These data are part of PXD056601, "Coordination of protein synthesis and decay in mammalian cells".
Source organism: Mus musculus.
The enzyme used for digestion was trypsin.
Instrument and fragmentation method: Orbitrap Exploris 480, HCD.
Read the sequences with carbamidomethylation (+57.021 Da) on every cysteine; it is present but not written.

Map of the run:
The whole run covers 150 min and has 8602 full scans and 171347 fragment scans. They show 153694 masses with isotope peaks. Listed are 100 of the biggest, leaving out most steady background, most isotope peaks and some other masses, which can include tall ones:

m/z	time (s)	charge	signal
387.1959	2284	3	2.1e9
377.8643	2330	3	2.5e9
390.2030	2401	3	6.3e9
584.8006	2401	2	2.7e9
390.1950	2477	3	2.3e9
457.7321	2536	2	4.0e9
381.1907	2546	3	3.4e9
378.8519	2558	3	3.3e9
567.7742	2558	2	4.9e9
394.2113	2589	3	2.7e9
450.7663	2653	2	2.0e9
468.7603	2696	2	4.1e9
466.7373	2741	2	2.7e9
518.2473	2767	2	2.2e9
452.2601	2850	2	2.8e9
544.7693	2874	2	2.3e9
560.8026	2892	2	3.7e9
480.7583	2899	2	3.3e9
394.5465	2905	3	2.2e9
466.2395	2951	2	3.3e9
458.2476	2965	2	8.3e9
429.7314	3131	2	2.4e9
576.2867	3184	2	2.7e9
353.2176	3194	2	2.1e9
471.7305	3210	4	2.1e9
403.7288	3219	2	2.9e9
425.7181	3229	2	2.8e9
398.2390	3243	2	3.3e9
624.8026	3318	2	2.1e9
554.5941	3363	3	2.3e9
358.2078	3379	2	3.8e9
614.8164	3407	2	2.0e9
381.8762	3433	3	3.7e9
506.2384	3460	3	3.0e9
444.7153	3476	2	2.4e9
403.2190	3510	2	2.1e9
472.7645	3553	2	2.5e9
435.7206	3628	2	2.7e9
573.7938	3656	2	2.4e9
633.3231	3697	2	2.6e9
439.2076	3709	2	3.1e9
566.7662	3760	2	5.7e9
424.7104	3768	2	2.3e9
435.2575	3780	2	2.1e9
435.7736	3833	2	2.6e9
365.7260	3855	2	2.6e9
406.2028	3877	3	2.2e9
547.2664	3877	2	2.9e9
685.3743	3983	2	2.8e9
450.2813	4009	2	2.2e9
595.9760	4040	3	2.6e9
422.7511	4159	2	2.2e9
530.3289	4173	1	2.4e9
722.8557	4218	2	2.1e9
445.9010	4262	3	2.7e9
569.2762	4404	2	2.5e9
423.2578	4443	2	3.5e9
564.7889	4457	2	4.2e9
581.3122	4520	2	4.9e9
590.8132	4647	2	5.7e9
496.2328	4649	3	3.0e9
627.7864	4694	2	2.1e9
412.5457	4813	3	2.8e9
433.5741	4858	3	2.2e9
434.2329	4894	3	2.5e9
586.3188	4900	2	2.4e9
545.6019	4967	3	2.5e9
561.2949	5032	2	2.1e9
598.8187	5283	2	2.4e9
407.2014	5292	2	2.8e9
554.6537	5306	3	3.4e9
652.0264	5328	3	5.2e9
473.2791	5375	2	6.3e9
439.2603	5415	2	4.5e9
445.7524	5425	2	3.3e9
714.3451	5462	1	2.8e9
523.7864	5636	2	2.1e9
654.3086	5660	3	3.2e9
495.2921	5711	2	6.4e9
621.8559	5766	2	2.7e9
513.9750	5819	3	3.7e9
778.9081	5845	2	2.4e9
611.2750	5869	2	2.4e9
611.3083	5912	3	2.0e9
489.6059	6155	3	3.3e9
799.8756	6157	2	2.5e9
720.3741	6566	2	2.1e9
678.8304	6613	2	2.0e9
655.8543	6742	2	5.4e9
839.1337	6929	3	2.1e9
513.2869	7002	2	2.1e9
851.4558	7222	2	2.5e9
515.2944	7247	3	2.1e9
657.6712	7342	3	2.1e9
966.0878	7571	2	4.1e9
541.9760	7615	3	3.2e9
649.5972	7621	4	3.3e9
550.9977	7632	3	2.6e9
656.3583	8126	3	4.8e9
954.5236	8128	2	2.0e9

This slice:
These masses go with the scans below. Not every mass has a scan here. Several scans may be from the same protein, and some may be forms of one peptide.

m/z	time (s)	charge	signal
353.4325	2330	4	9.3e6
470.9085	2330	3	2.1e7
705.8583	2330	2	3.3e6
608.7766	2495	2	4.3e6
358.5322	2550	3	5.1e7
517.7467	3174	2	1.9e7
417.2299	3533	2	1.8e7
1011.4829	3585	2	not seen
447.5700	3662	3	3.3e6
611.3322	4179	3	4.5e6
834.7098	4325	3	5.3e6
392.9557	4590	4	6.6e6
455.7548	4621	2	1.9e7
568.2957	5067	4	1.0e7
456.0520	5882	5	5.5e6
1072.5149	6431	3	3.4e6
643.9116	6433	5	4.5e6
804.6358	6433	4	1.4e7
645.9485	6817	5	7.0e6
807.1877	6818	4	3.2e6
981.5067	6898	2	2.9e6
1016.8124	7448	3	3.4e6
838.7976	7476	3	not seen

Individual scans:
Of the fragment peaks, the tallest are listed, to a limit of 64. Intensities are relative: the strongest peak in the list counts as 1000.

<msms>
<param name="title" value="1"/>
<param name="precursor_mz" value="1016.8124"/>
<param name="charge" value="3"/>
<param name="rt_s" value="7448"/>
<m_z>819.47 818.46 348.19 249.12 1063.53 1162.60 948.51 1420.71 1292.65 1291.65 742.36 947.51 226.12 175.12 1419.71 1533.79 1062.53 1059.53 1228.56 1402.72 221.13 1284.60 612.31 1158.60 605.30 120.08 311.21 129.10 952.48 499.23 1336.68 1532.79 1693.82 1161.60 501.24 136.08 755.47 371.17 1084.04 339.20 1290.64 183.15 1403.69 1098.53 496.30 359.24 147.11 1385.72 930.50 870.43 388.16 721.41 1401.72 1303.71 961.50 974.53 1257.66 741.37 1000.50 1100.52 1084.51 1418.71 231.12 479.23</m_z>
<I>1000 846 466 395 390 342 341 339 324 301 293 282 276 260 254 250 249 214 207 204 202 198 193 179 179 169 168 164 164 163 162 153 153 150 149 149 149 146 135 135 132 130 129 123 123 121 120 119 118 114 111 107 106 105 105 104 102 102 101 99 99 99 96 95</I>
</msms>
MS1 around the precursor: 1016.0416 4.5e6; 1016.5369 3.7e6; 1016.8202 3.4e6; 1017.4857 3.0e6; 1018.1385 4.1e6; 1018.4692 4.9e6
Fragment matches: 175.12 -> y1 +R | 605.30 -> y6 | 742.36 -> y7 +H | 1098.53 -> y10 +NEL | 1284.60 -> y11 +W | 1228.56 -> y23 2+ | 249.12 -> b2 +TF | 348.19 -> b3 +V | 479.23 -> b4 +M | 501.24 -> y5-NH3 | 221.13 -> a2 | 371.17 -> internal-LPC | 120.08 -> F immonium
Putative peptide: TFVMLPCGGVGVDTDTIWNELHSSNAAR picked at isotope +1 (fairly confident, 90%)
From: Histone deacetylase 7 (Hdac7, Q8C2B3)

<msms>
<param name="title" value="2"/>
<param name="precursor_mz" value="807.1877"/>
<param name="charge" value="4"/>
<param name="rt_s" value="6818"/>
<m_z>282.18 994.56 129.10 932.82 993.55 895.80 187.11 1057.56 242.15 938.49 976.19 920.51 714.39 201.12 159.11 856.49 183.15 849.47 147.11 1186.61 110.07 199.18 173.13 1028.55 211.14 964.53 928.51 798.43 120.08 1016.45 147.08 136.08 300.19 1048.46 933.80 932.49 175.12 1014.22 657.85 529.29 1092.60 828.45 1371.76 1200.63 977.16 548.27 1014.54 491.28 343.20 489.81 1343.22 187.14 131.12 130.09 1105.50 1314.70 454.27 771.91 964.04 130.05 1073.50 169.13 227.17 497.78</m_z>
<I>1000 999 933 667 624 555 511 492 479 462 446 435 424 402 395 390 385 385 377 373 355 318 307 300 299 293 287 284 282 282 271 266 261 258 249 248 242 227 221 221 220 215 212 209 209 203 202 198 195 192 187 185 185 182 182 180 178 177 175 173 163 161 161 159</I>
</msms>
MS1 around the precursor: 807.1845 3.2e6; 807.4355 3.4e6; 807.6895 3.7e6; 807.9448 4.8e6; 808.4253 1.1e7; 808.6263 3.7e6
Fragment matches: 147.11 -> y1 +K | 159.11 -> y3 2+ +GL | 491.28 -> y5 +SS | 849.47 -> y9 | 920.51 -> y10 +A | 1057.56 -> y11 +H | 529.29 -> y11 2+ | 1186.61 -> y12 +E | 1314.70 -> y13 +K | 657.85 -> y13 2+ | 714.39 -> y14 2+ +I | 771.91 -> y15 2+ +D | 828.45 -> y16 2+ +L | 928.51 -> y18 2+ +SL | 964.04 -> y19 2+ +A | 1028.55 -> y20 2+ +E | 1092.60 -> y21 2+ +K | 1200.63 -> y23 2+ +SE | 895.80 -> y26 3+ +GDL | 938.49 -> y27 3+ +Q | 976.19 -> y28 3+ +L | 187.11 -> b2 +VS | 300.19 -> b3 +L | 129.10 -> y1-H2O | 130.09 -> y1-NH3 | 282.18 -> b3-H2O | 173.13 -> internal-SL-CO | 199.18 -> internal-LL-CO | 201.12 -> internal-SL | 227.17 -> internal-LL | 242.15 -> internal-LQ | 110.07 -> H immonium
Putative peptide: VSLLQGDLSEKEASLLDIKEHASSLASSGLK (confident, 99%)
From: ELKS/Rab6-interacting/CAST family member 1 (Erc1, Q99MI1)

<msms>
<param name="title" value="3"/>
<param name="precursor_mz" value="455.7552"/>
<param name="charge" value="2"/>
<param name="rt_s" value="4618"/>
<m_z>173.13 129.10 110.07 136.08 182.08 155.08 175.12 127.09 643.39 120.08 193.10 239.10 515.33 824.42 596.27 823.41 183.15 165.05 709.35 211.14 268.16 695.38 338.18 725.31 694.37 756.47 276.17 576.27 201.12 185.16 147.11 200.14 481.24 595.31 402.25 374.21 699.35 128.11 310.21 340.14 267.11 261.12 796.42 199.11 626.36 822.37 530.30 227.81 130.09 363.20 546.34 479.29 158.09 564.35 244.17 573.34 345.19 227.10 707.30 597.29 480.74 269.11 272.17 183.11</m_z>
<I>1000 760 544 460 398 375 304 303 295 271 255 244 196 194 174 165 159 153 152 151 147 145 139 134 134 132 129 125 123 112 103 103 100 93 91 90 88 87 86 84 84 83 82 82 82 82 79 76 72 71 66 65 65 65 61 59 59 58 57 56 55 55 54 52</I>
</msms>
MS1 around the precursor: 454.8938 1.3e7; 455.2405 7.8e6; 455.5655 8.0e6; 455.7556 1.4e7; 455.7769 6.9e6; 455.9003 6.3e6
Fragment matches: 182.08 -> y1 +Y | 239.10 -> y2 +G | 200.14 -> b2 +AK | 363.20 -> b3 +Y | 573.34 -> b5 +PI | 183.11 -> b2-NH3 | 345.19 -> b3-H2O | 136.08 -> Y immonium
Putative peptide: AKYPIVGY (leaning, 75%); or anything else (doubtful, 25%)
From: Neudesin (Nenf, Q9CQ45), if the peptide is right

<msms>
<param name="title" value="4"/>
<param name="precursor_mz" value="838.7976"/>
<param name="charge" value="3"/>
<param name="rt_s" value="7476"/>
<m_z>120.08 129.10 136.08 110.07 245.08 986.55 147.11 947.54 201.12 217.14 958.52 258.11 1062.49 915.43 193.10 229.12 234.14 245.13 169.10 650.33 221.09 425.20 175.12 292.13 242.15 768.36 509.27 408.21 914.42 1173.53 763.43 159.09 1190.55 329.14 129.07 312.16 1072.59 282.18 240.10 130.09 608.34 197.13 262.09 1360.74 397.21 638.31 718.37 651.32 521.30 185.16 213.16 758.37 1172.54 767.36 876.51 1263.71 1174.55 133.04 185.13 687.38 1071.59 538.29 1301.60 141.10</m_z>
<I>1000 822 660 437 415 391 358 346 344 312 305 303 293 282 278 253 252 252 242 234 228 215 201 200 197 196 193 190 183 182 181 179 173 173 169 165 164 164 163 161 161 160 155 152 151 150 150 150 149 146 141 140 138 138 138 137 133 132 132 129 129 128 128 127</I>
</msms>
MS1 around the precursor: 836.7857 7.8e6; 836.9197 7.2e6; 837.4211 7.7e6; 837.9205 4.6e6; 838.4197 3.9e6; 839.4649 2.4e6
Fragment matches: 147.11 -> y1 +K | 234.14 -> y2 +S | 408.21 -> y4 +SS | 521.30 -> y5 +L | 650.33 -> y6 +E | 763.43 -> y7 +L | 876.51 -> y8 +L | 947.54 -> y9 +A | 1360.74 -> y13 | 258.11 -> b2 +QE | 329.14 -> b3 +A | 129.10 -> y1-H2O | 130.09 -> y1-NH3 | 240.10 -> b2-H2O | 425.20 -> b4-NH3 | 538.29 -> b5-NH3 | 608.34 -> b6-H2O
Putative peptide: QEALLAAISEKDANIALLELSSSK (fairly confident, 90%)
From: ELKS/Rab6-interacting/CAST family member 1 (Erc1, Q99MI1)

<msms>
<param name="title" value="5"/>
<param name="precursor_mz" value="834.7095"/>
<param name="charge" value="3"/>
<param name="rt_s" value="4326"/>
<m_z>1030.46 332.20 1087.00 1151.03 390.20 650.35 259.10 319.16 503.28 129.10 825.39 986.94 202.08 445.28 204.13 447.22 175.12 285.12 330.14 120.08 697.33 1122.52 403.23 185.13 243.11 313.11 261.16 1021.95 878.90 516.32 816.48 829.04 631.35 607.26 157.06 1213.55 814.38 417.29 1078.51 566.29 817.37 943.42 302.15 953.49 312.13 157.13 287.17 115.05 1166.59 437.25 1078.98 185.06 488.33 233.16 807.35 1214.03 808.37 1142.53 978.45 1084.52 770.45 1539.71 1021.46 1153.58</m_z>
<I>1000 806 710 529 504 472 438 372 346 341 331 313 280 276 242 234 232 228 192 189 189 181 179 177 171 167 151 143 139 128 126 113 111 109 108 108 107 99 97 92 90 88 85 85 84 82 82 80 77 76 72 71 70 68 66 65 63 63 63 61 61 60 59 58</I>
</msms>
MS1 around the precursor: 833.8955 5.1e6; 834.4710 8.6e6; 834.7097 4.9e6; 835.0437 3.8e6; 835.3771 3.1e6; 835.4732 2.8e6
Fragment matches: 175.12 -> y1 +R | 437.25 -> y3 +VY | 566.29 -> y4 +E | 697.33 -> y5 +M | 825.39 -> y6 +Q | 953.49 -> y7 +K | 1084.52 -> y8 +M | 814.38 -> y12 2+ | 878.90 -> y13 2+ +E | 943.42 -> y14 2+ +E | 986.94 -> y15 2+ +S | 1030.46 -> y16 2+ +S | 1087.00 -> y17 2+ +L | 1122.52 -> y18 2+ +A | 1151.03 -> y19 2+ +G | 202.08 -> b2 +SN | 259.10 -> b3 +G | 330.14 -> b4 +A | 808.37 -> y6-NH3 | 1021.46 -> y16-H2O 2+ | 1021.95 -> y16-NH3 2+ | 185.06 -> b2-NH3 | 312.13 -> b4-H2O | 313.11 -> b4-NH3 | 302.15 -> a4 | 829.04 -> p-NH3 3+ | 157.13 -> internal-AL-CO | 185.13 -> internal-AL | 243.11 -> internal-NGA
Putative peptide: SNGALSSEEREEEMKQMEVYR (confident, 99%)
From: ELKS/Rab6-interacting/CAST family member 1 (Erc1, Q99MI1)

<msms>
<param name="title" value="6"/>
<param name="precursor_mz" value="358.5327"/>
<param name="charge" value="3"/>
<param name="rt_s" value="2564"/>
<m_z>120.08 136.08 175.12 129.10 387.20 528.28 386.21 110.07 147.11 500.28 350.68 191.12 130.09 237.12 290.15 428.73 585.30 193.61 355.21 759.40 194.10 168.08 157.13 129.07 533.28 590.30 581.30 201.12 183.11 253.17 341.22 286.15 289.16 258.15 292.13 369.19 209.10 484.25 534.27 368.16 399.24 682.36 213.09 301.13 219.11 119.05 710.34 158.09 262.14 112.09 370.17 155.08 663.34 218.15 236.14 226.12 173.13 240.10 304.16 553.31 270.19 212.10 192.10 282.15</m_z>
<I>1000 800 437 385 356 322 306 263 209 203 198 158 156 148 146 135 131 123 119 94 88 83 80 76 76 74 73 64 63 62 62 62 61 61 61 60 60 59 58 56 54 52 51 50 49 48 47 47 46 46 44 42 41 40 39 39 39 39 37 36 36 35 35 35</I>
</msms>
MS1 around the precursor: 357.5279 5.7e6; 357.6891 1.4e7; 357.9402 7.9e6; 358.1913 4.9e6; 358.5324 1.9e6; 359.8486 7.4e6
Fragment matches: nothing assigned
Putative peptide: no reliable match

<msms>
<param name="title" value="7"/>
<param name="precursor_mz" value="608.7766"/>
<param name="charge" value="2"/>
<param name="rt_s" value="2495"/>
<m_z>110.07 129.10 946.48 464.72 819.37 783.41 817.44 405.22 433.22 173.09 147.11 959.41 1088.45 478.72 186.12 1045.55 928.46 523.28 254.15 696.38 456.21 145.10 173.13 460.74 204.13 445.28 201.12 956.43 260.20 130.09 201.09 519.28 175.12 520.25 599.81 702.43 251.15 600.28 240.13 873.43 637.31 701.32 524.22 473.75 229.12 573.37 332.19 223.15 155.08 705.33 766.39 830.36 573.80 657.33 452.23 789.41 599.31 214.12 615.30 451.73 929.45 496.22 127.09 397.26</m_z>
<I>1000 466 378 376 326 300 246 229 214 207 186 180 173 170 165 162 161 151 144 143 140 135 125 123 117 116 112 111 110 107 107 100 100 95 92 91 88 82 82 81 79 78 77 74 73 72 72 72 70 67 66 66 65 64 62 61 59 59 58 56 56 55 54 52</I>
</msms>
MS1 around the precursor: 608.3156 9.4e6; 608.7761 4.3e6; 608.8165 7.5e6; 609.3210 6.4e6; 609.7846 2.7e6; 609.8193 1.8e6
Fragment matches: 175.12 -> y1 +R | 701.32 -> y5 | 830.36 -> y6 +E | 959.41 -> y7 +E | 1088.45 -> y8 +E | 240.13 -> b2-H2O
Putative peptide: KEEEAYYER (fairly confident, 90%)
From: Pre-mRNA-splicing factor 18 (Prpf18, Q8BM39)

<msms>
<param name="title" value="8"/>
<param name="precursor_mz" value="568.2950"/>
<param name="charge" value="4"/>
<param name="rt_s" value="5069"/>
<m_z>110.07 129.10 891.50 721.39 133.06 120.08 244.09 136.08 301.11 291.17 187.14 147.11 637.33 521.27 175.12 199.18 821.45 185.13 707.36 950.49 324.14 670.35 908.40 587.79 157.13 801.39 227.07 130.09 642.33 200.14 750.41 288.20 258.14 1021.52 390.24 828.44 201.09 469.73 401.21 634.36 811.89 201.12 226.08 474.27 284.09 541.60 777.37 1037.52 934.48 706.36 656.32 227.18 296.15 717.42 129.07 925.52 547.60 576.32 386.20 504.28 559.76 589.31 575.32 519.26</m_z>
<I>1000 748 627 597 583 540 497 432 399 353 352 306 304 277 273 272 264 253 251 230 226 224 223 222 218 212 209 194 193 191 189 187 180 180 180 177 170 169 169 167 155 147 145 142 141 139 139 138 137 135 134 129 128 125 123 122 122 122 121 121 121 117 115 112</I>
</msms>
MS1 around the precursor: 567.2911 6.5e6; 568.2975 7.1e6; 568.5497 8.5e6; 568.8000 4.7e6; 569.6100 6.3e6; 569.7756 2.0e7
Fragment matches: 147.11 -> y1 +K | 717.42 -> y6 | 670.35 -> b6 | 801.39 -> b7 +M | 469.73 -> b8 2+ +H | 1037.52 -> b9 +V | 519.26 -> b9 2+ | 587.79 -> b10 2+ +H | 656.32 -> b11 2+ +H | 547.60 -> b14 3+ +LES | 129.10 -> y1-H2O | 130.09 -> y1-NH3 | 258.14 -> y2-NH3 | 386.20 -> y3-H2O | 828.44 -> y7-H2O | 811.89 -> b14-H2O 2+ | 110.07 -> H immonium
Putative peptide: RLAEAEMHVHHLESLLEQK (confident, 99%)
From: ELKS/Rab6-interacting/CAST family member 1 (Erc1, Q99MI1)

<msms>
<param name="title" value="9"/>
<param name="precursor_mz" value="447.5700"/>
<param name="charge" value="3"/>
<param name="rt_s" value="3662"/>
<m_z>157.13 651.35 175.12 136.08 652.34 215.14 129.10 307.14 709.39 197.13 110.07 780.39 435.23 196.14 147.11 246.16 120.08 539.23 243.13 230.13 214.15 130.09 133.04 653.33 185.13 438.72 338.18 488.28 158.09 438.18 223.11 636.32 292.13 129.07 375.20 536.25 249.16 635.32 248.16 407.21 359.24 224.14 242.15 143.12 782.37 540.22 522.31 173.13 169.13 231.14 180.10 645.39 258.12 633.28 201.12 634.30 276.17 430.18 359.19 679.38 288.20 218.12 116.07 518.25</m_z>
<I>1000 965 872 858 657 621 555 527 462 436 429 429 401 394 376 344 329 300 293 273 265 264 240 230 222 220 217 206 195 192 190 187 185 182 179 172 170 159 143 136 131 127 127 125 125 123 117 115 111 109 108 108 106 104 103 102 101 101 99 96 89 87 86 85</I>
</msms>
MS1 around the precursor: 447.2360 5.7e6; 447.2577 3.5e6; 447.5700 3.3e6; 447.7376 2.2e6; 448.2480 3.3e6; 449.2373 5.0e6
Fragment matches: 175.12 -> y1 +R | 201.12 -> b2 +TV | 338.18 -> b3 +H | 435.23 -> b4 +P | 218.12 -> b4 2+ | 158.09 -> y1-NH3 | 173.13 -> a2 | 110.07 -> H immonium | 136.08 -> Y immonium
Putative peptide: TVHPSSPSIPYR (fairly confident, 90%)
From: Histone deacetylase 7 (Hdac7, Q8C2B3)

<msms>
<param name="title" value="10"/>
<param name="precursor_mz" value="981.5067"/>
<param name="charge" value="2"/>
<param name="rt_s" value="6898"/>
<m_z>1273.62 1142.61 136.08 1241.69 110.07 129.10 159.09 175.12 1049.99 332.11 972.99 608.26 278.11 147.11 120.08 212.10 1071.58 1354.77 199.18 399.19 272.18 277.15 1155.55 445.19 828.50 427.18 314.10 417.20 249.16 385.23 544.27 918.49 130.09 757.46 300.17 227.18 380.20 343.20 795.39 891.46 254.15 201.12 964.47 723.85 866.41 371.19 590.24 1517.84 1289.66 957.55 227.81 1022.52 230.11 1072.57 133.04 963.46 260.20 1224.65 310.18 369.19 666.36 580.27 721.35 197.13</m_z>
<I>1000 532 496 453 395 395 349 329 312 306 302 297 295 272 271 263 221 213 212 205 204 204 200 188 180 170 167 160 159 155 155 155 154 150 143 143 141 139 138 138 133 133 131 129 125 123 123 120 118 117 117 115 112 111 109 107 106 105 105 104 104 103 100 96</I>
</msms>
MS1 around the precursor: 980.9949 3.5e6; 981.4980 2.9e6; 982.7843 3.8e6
Fragment matches: 147.11 -> y1 +K | 260.20 -> y2 +L | 757.46 -> y7 | 828.50 -> y8 +A | 957.55 -> y9 +E | 1071.58 -> y10 +N | 1142.61 -> y11 +A | 1241.69 -> y12 +V | 1354.77 -> y13 +I | 1517.84 -> y14 +Y | 332.11 -> b3 +ESD | 445.19 -> b4 +I | 608.26 -> b5 +Y | 721.35 -> b6 +I | 891.46 -> b8 +VA | 129.10 -> y1-H2O | 130.09 -> y1-NH3 | 1224.65 -> y12-NH3 | 314.10 -> b3-H2O | 427.18 -> b4-H2O | 590.24 -> b5-H2O | 417.20 -> a4 | 972.99 -> p-NH3 2+ | 136.08 -> Y immonium
Putative peptide: ESDIYIVANEAGQQLALK (confident, 99%)
From: Serine/threonine-protein kinase RIO2 (Riok2, Q9CQS5)

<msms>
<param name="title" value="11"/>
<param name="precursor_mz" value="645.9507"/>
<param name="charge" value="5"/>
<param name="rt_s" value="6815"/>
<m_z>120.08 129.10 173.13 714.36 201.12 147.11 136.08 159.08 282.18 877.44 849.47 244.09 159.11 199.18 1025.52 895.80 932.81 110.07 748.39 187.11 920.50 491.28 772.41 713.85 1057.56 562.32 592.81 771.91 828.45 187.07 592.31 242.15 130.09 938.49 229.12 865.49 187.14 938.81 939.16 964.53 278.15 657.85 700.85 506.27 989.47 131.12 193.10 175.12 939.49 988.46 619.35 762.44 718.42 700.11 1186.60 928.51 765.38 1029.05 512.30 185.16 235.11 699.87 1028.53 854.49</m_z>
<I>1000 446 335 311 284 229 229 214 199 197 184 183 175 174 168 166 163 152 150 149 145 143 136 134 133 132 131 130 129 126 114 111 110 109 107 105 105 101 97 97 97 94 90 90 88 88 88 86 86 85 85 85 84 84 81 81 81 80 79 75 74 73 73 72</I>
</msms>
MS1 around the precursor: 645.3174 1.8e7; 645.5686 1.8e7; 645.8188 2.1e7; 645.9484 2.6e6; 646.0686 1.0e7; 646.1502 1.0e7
Same neutral mass as scan 2, at another charge and at about the same time. The peaks in common include scan 2's y11, y12, y13 2+, y15 2+, y16 2+, y18 2+, y26 3+ and y27 3+.
Fragment matches: 147.11 -> y1 +K | 159.11 -> y3 2+ +GL | 491.28 -> y5 +SS | 562.32 -> y6 +A | 762.44 -> y8 +SL | 849.47 -> y9 +S | 920.50 -> y10 +A | 1057.56 -> y11 +H | 1186.60 -> y12 +E | 657.85 -> y13 2+ +K | 771.91 -> y15 2+ +DI | 828.45 -> y16 2+ +L | 928.51 -> y18 2+ +SL | 619.35 -> y18 3+ | 895.80 -> y26 3+ | 938.49 -> y27 3+ +Q | 187.11 -> b2 +VS | 129.10 -> y1-H2O | 130.09 -> y1-NH3 | 282.18 -> b3-H2O | 1025.52 -> b10-NH3 | 110.07 -> H immonium | 772.41 -> y15 2+ isotope
Putative peptide: VSLLQGDLSEKEASLLDIKEHASSLASSGLK (confident, 99%)
From: ELKS/Rab6-interacting/CAST family member 1 (Erc1, Q99MI1)
Probable co-eluting peptide: KFVHLLDQSDQDFQEELDLMK (4+, m/z 645.32): 278.15 -> y2 | 506.27 -> y4 | 512.30 -> b4 | 748.39 -> y6 | 877.44 -> y7

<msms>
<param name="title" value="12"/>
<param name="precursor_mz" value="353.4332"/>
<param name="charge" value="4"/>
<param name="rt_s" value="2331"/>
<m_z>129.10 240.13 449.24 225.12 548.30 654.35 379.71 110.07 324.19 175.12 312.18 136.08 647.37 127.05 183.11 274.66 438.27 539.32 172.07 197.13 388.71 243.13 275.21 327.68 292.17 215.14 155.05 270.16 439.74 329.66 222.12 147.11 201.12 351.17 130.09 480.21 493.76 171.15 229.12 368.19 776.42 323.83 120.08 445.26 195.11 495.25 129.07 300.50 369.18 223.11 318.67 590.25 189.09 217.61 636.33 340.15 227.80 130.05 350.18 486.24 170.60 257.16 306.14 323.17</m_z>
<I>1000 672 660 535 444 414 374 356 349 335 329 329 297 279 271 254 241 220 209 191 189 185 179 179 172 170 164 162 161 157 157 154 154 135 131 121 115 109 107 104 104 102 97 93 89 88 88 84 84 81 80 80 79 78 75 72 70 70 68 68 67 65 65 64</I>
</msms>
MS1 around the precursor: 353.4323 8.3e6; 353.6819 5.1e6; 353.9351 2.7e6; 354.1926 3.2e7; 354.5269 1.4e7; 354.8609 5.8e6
Fragment matches: 147.11 -> y1 +K | 275.21 -> y2 +K | 438.27 -> y3 +Y | 539.32 -> y4 +T | 270.16 -> y4 2+ | 654.35 -> y5 +D | 327.68 -> y5 2+ | 129.10 -> y1-H2O | 130.09 -> y1-NH3 | 636.33 -> y5-H2O | 318.67 -> y5-H2O 2+ | 439.74 -> y7-H2O 2+ | 240.13 -> b2-H2O | 368.19 -> b3-H2O | 369.18 -> b3-NH3 | 136.08 -> Y immonium
Putative peptide: EKQEEIDTYKK (confident, 99%)
From: ELKS/Rab6-interacting/CAST family member 1 (Erc1, Q99MI1)
Probable co-eluting peptide: GNLEVVHHR (3+, m/z 354.19): 172.07 -> b2 | 175.12 -> y1 | 312.18 -> y2 | 449.24 -> y3 | 548.30 -> y4 | 647.37 -> y5 | 776.42 -> y6

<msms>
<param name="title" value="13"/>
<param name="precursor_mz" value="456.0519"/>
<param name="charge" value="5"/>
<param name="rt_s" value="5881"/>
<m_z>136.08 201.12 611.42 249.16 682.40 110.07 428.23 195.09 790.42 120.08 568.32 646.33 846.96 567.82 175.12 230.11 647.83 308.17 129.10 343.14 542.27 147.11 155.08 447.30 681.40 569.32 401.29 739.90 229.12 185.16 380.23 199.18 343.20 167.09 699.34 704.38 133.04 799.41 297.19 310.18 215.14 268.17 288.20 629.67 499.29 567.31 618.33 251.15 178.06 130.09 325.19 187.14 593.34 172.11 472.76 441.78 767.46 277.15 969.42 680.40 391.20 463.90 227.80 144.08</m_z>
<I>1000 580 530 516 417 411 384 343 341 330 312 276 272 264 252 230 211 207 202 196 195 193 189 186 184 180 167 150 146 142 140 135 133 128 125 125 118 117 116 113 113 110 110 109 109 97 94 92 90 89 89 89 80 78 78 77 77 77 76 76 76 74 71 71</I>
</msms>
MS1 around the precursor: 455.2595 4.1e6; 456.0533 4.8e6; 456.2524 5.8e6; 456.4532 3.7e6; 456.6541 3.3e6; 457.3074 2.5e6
Fragment matches: 175.12 -> y1 +R | 288.20 -> y2 +L | 401.29 -> y3 +I | 611.42 -> y5 +PL | 441.78 -> y7 2+ +RD | 499.29 -> y8 2+ +D | 567.82 -> y9 2+ +H | 647.83 -> y10 2+ +C | 704.38 -> y11 2+ +L | 739.90 -> y12 2+ +A | 790.42 -> y13 2+ +T | 846.96 -> y14 2+ +L | 629.67 -> y16 3+ +GH | 277.15 -> b2 +LY | 249.16 -> a2 | 308.17 -> internal-IGH | 110.07 -> H immonium | 133.04 -> C(cam) immonium | 136.08 -> Y immonium | 568.32 -> y9 2+ isotope
Putative peptide: LYIGHLTALCHDRDPLILR (confident, 99%)
From: ELKS/Rab6-interacting/CAST family member 1 (Erc1, Q99MI1)

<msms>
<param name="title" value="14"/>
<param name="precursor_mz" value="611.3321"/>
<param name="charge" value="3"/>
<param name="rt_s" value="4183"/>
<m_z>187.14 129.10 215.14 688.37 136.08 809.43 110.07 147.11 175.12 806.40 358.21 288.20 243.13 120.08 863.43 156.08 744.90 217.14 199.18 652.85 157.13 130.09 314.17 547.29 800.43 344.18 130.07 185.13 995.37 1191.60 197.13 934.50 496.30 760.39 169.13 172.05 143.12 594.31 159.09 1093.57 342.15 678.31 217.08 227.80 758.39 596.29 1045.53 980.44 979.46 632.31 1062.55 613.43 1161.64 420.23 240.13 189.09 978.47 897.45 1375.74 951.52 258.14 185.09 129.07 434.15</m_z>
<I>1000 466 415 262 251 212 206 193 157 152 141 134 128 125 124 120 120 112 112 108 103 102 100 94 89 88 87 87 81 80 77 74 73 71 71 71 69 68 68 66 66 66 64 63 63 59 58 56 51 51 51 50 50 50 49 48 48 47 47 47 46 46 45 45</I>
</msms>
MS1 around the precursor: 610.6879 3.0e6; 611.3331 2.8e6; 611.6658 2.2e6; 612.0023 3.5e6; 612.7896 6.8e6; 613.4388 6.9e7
Fragment matches: 147.11 -> y1 +K | 420.23 -> y3 +CL | 678.31 -> y5 +EE | 806.40 -> y6 +K | 934.50 -> y7 +K | 1062.55 -> y8 +Q | 1191.60 -> y9 +E | 652.85 -> y10 2+ +L | 1375.74 -> y11 +A | 688.37 -> y11 2+ | 744.90 -> y12 2+ +I | 809.43 -> y13 2+ +E | 215.14 -> b2 +TL | 344.18 -> b3 +E | 129.10 -> y1-H2O | 130.09 -> y1-NH3 | 1045.53 -> y8-NH3 | 800.43 -> y13-H2O 2+ | 197.13 -> b2-H2O | 187.14 -> a2 | 157.13 -> internal-IA-CO | 185.13 -> internal-IA | 240.13 -> internal-KE-H2O | 243.13 -> internal-LE | 258.14 -> internal-KE | 314.17 -> internal-EIA
Putative peptide: TLEIALEQKKEECLK (confident, 99%)
From: ELKS/Rab6-interacting/CAST family member 1 (Erc1, Q99MI1)

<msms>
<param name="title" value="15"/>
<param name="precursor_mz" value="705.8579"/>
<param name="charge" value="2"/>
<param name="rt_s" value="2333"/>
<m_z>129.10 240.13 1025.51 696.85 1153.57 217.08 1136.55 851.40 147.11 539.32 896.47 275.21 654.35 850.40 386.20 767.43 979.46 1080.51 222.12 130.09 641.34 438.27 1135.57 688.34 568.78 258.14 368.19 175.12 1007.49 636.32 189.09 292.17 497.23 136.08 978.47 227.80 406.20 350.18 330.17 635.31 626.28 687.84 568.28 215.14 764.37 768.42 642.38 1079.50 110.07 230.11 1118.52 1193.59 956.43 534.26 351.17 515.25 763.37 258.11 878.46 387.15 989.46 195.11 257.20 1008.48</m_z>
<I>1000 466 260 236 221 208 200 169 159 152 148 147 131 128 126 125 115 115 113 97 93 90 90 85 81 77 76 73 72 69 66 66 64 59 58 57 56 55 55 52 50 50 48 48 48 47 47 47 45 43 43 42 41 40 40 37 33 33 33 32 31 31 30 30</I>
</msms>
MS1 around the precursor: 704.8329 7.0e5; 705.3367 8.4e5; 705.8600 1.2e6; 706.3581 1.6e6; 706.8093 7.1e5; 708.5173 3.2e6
Same neutral mass as scan 12, in a different charge state and at about the same time. The peaks in common include that scan's y1, y2, y3, y4 and y5.
Fragment matches: 147.11 -> y1 +K | 275.21 -> y2 +K | 438.27 -> y3 +Y | 539.32 -> y4 +T | 654.35 -> y5 +D | 767.43 -> y6 +I | 896.47 -> y7 +E | 1025.51 -> y8 +E | 1153.57 -> y9 +Q | 641.34 -> y10 2+ +K | 258.14 -> b2 +EK | 386.20 -> b3 +Q | 515.25 -> b4 +E | 129.10 -> y1-H2O | 130.09 -> y1-NH3 | 257.20 -> y2-H2O | 878.46 -> y7-H2O | 1007.49 -> y8-H2O | 1008.48 -> y8-NH3 | 1135.57 -> y9-H2O | 1136.55 -> y9-NH3 | 568.28 -> y9-H2O 2+ | 568.78 -> y9-NH3 2+ | 240.13 -> b2-H2O | 368.19 -> b3-H2O | 497.23 -> b4-H2O | 626.28 -> b5-H2O | 956.43 -> b8-NH3 | 696.85 -> p-H2O 2+ | 230.11 -> internal-QE-CO | 258.11 -> internal-QE | 292.17 -> internal-YK | 387.15 -> internal-QEE | 136.08 -> Y immonium
Putative peptide: EKQEEIDTYKK (confident, 99%)
From: ELKS/Rab6-interacting/CAST family member 1 (Erc1, Q99MI1)
Probable co-eluting peptide: SELTQSQTQGSSR (2+, m/z 704.83): 175.12 -> y1 | 217.08 -> b2 | 330.17 -> b3 | 406.20 -> y4 | 534.26 -> y5 | 635.31 -> y6 | 763.37 -> y7 | 850.40 -> y8 | 1079.50 -> y10

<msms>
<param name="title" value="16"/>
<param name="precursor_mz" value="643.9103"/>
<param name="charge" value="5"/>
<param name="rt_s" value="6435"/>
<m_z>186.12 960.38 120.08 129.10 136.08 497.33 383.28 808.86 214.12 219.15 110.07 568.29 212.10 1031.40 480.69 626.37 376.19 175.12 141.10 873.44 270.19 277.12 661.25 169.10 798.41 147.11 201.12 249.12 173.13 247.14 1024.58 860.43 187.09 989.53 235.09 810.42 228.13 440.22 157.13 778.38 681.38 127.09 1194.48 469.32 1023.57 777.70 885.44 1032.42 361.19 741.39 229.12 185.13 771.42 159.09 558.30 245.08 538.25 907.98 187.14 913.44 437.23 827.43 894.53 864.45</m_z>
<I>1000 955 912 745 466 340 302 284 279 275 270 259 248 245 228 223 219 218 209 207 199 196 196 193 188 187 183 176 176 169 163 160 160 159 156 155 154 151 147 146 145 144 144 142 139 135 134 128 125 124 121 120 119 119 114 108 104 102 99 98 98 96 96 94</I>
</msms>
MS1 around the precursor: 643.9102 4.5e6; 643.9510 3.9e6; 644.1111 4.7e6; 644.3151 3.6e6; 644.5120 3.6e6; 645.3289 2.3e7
Fragment matches: 538.25 -> y4 | 913.44 -> y7 +FDI | 808.86 -> y13 2+ | 777.70 -> y19 3+ | 270.19 -> b2 +RI | 383.28 -> b3 +L | 497.33 -> b4 +N | 626.37 -> b5 +E | 741.39 -> b6 +D | 798.41 -> b7 +G | 885.44 -> b8 +S | 277.12 -> y2-H2O | 127.09 -> b2-NH3 2+ | 376.19 -> internal-LDF | 110.07 -> H immonium | 120.08 -> F immonium
Putative peptide: RILNEDGSPNLDFKPEDQPHFDIKDEF (fairly confident, 90%)
From: Neudesin (Nenf, Q9CQ45)

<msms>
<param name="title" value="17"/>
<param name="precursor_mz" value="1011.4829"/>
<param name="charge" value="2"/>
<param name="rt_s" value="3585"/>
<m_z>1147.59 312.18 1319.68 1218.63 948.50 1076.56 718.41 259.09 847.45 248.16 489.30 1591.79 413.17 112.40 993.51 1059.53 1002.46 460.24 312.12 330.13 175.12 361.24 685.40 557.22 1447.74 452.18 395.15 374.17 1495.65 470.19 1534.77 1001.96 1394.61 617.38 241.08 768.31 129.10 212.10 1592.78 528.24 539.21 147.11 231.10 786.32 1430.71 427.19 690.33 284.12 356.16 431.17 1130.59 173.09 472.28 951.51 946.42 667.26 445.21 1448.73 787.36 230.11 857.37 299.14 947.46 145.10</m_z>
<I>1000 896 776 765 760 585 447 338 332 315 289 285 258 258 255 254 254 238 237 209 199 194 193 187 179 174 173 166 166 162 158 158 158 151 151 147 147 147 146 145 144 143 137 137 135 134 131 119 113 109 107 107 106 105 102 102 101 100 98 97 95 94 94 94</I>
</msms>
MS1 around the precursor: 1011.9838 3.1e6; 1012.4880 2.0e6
Fragment matches: 147.11 -> y1 +K | 248.16 -> y2 +T | 361.24 -> y3 +L | 489.30 -> y4 +Q | 718.41 -> y6 +TQ | 847.45 -> y7 +E | 948.50 -> y8 +T | 1076.56 -> y9 +Q | 1147.59 -> y10 +A | 1218.63 -> y11 +A | 1319.68 -> y12 +T | 1447.74 -> y13 +Q | 1534.77 -> y14 +S | 1591.79 -> y15 +G | 259.09 -> b2 +EE | 330.13 -> b3 +A | 431.17 -> b4 +T | 129.10 -> y1-H2O | 472.28 -> y4-NH3 | 1059.53 -> y9-NH3 | 1430.71 -> y13-NH3 | 241.08 -> b2-H2O | 312.12 -> b3-H2O | 413.17 -> b4-H2O | 470.19 -> b5-H2O | 557.22 -> b6-H2O | 857.37 -> b9-H2O | 231.10 -> a2 | 145.10 -> internal-AT-CO | 173.09 -> internal-AT | 212.10 -> internal-QT-H2O | 230.11 -> internal-QT | 374.17 -> internal-TGSQ
Putative peptide: EEATGSQTAAQTETQQLTK (confident, 99%)
From: FXYD domain-containing ion transport regulator 5 (Fxyd5, P97808)

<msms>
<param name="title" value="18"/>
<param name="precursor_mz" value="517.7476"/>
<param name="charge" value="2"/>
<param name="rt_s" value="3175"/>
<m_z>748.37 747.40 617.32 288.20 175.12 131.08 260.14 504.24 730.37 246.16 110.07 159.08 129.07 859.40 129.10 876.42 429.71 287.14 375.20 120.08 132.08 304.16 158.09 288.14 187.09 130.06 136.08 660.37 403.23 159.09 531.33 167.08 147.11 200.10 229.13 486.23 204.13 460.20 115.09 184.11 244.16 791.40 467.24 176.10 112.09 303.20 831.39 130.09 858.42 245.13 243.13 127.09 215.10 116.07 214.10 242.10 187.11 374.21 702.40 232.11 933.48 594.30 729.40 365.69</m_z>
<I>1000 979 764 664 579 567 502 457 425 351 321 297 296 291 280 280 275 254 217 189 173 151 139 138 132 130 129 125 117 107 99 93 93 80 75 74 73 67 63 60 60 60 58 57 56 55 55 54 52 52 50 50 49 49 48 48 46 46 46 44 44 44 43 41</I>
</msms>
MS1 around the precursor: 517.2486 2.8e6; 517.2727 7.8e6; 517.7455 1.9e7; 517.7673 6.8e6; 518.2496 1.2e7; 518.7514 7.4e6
Fragment matches: 175.12 -> y1 +R | 246.16 -> y2 +A | 375.20 -> y3 +E | 504.24 -> y4 +E | 617.32 -> y5 +L | 748.37 -> y6 +M | 876.42 -> y7 +Q | 159.08 -> b2 +SA | 287.14 -> b3 +Q | 158.09 -> y1-NH3 | 229.13 -> y2-NH3 | 486.23 -> y4-H2O | 858.42 -> y7-H2O | 859.40 -> y7-NH3 | 429.71 -> y7-H2O 2+ | 131.08 -> a2 | 200.10 -> internal-AQ | 243.13 -> internal-LE | 245.13 -> internal-ML | 112.09 -> R-NH3 immonium
Putative peptide: SAQMLEEAR (confident, 99%)
From: ELKS/Rab6-interacting/CAST family member 1 (Erc1, Q99MI1)

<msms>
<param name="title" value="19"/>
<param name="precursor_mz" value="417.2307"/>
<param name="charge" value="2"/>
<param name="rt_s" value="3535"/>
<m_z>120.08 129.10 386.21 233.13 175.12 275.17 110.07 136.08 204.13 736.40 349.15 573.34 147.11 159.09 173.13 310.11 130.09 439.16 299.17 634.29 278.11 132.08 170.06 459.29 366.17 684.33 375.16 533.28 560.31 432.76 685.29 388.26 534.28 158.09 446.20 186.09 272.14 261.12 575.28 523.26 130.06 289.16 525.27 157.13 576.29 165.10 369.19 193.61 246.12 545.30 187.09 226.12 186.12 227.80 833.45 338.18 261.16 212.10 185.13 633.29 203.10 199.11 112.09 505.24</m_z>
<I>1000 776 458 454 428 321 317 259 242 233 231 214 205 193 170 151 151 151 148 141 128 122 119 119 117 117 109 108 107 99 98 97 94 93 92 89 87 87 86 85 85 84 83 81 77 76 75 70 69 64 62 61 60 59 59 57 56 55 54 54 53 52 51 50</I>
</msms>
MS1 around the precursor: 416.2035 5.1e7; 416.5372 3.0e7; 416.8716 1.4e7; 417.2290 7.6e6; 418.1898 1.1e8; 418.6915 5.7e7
Fragment matches: 147.11 -> y1 +K | 204.13 -> y2 +G | 275.17 -> y3 +A | 459.29 -> y5 +AL | 573.34 -> y6 +N | 736.40 -> y7 +Y | 261.12 -> b2 +PY | 375.16 -> b3 +N | 446.20 -> b4 +A | 129.10 -> y1-H2O | 130.09 -> y1-NH3 | 186.12 -> y2-H2O | 233.13 -> a2 | 833.45 -> p | 299.17 -> internal-NAL | 349.15 -> internal-YNA | 136.08 -> Y immonium
Putative peptide: PYNALAGK (confident, 99%)
From: Neudesin (Nenf, Q9CQ45)

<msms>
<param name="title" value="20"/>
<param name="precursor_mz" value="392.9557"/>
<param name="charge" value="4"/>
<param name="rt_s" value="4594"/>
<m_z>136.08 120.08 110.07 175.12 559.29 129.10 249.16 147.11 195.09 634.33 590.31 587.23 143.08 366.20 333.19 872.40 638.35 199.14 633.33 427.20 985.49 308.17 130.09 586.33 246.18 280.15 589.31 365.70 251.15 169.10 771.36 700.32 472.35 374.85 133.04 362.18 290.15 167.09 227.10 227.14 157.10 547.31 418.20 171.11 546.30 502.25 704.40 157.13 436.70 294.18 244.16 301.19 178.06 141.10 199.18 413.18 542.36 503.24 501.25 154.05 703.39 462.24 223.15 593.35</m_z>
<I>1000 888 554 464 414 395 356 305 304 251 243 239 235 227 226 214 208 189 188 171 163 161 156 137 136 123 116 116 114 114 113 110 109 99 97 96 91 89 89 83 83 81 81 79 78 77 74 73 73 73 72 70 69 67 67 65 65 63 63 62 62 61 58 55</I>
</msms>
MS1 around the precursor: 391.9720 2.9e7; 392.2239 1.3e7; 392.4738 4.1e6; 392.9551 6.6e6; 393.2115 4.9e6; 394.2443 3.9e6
Fragment matches: 175.12 -> y1 +R | 290.15 -> y2 +D | 427.20 -> y3 +H | 587.23 -> y4 +C | 700.32 -> y5 +L | 771.36 -> y6 +A | 872.40 -> y7 +T | 436.70 -> y7 2+ | 985.49 -> y8 +L | 374.85 -> y9 3+ +H | 249.16 -> a2 | 308.17 -> internal-IGH | 110.07 -> H immonium | 133.04 -> C(cam) immonium | 136.08 -> Y immonium
Putative peptide: LYIGHLTALCHDR (confident, 99%)
From: ELKS/Rab6-interacting/CAST family member 1 (Erc1, Q99MI1)

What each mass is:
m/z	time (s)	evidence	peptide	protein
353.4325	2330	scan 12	EKQEEIDTYKK	Erc1
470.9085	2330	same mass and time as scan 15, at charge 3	EKQEEIDTYKK	Erc1
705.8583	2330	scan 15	EKQEEIDTYKK	Erc1
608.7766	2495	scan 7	KEEEAYYER	Prpf18
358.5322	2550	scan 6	unassigned	-
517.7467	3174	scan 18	SAQMLEEAR	Erc1
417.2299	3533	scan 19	PYNALAGK	Nenf
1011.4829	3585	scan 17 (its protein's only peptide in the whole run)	EEATGSQTAAQTETQQLTK	Fxyd5 (rests on one peptide)
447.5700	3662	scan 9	TVHPSSPSIPYR	Hdac7
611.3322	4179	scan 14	TLEIALEQKKEECLK	Erc1
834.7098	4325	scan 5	SNGALSSEEREEEMKQMEVYR	Erc1
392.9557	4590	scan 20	LYIGHLTALCHDR	Erc1
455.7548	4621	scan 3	AKYPIVGY (uncertain)	Nenf, if the peptide is right
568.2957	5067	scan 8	RLAEAEMHVHHLESLLEQK	Erc1
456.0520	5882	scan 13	LYIGHLTALCHDRDPLILR	Erc1
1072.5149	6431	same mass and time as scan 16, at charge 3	RILNEDGSPNLDFKPEDQPHFDIKDEF	Nenf
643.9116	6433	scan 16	RILNEDGSPNLDFKPEDQPHFDIKDEF	Nenf
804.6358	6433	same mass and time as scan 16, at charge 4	RILNEDGSPNLDFKPEDQPHFDIKDEF	Nenf
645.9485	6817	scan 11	VSLLQGDLSEKEASLLDIKEHASSLASSGLK	Erc1
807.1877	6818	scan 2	VSLLQGDLSEKEASLLDIKEHASSLASSGLK	Erc1
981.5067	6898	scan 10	ESDIYIVANEAGQQLALK	Riok2
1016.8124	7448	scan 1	TFVMLPCGGVGVDTDTIWNELHSSNAAR picked at isotope +1	Hdac7
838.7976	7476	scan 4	QEALLAAISEKDANIALLELSSSK	Erc1

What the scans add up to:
- Scans 1 and 9: 2 peptides of Histone deacetylase 7 (Hdac7, Q8C2B3). These scans cover residues 127-138 and 599-626 of its 938 residues.
- Scans 2, 4, 5, 8, 11, 12, 13, 14, 15, 18 and 20: 9 peptides of ELKS/Rab6-interacting/CAST family member 1 (Erc1, Q99MI1). These scans cover residues 335-353, 410-430, 642-652, 661-691, 698-712, 811-819, 932-955 and 1029-1047 of its 1120 residues.
- Scans 16 and 19: 2 peptides of Neudesin (Nenf, Q9CQ45). These scans cover residues 86-93 and 145-171 of its 171 residues. Scan 3 may belong here too.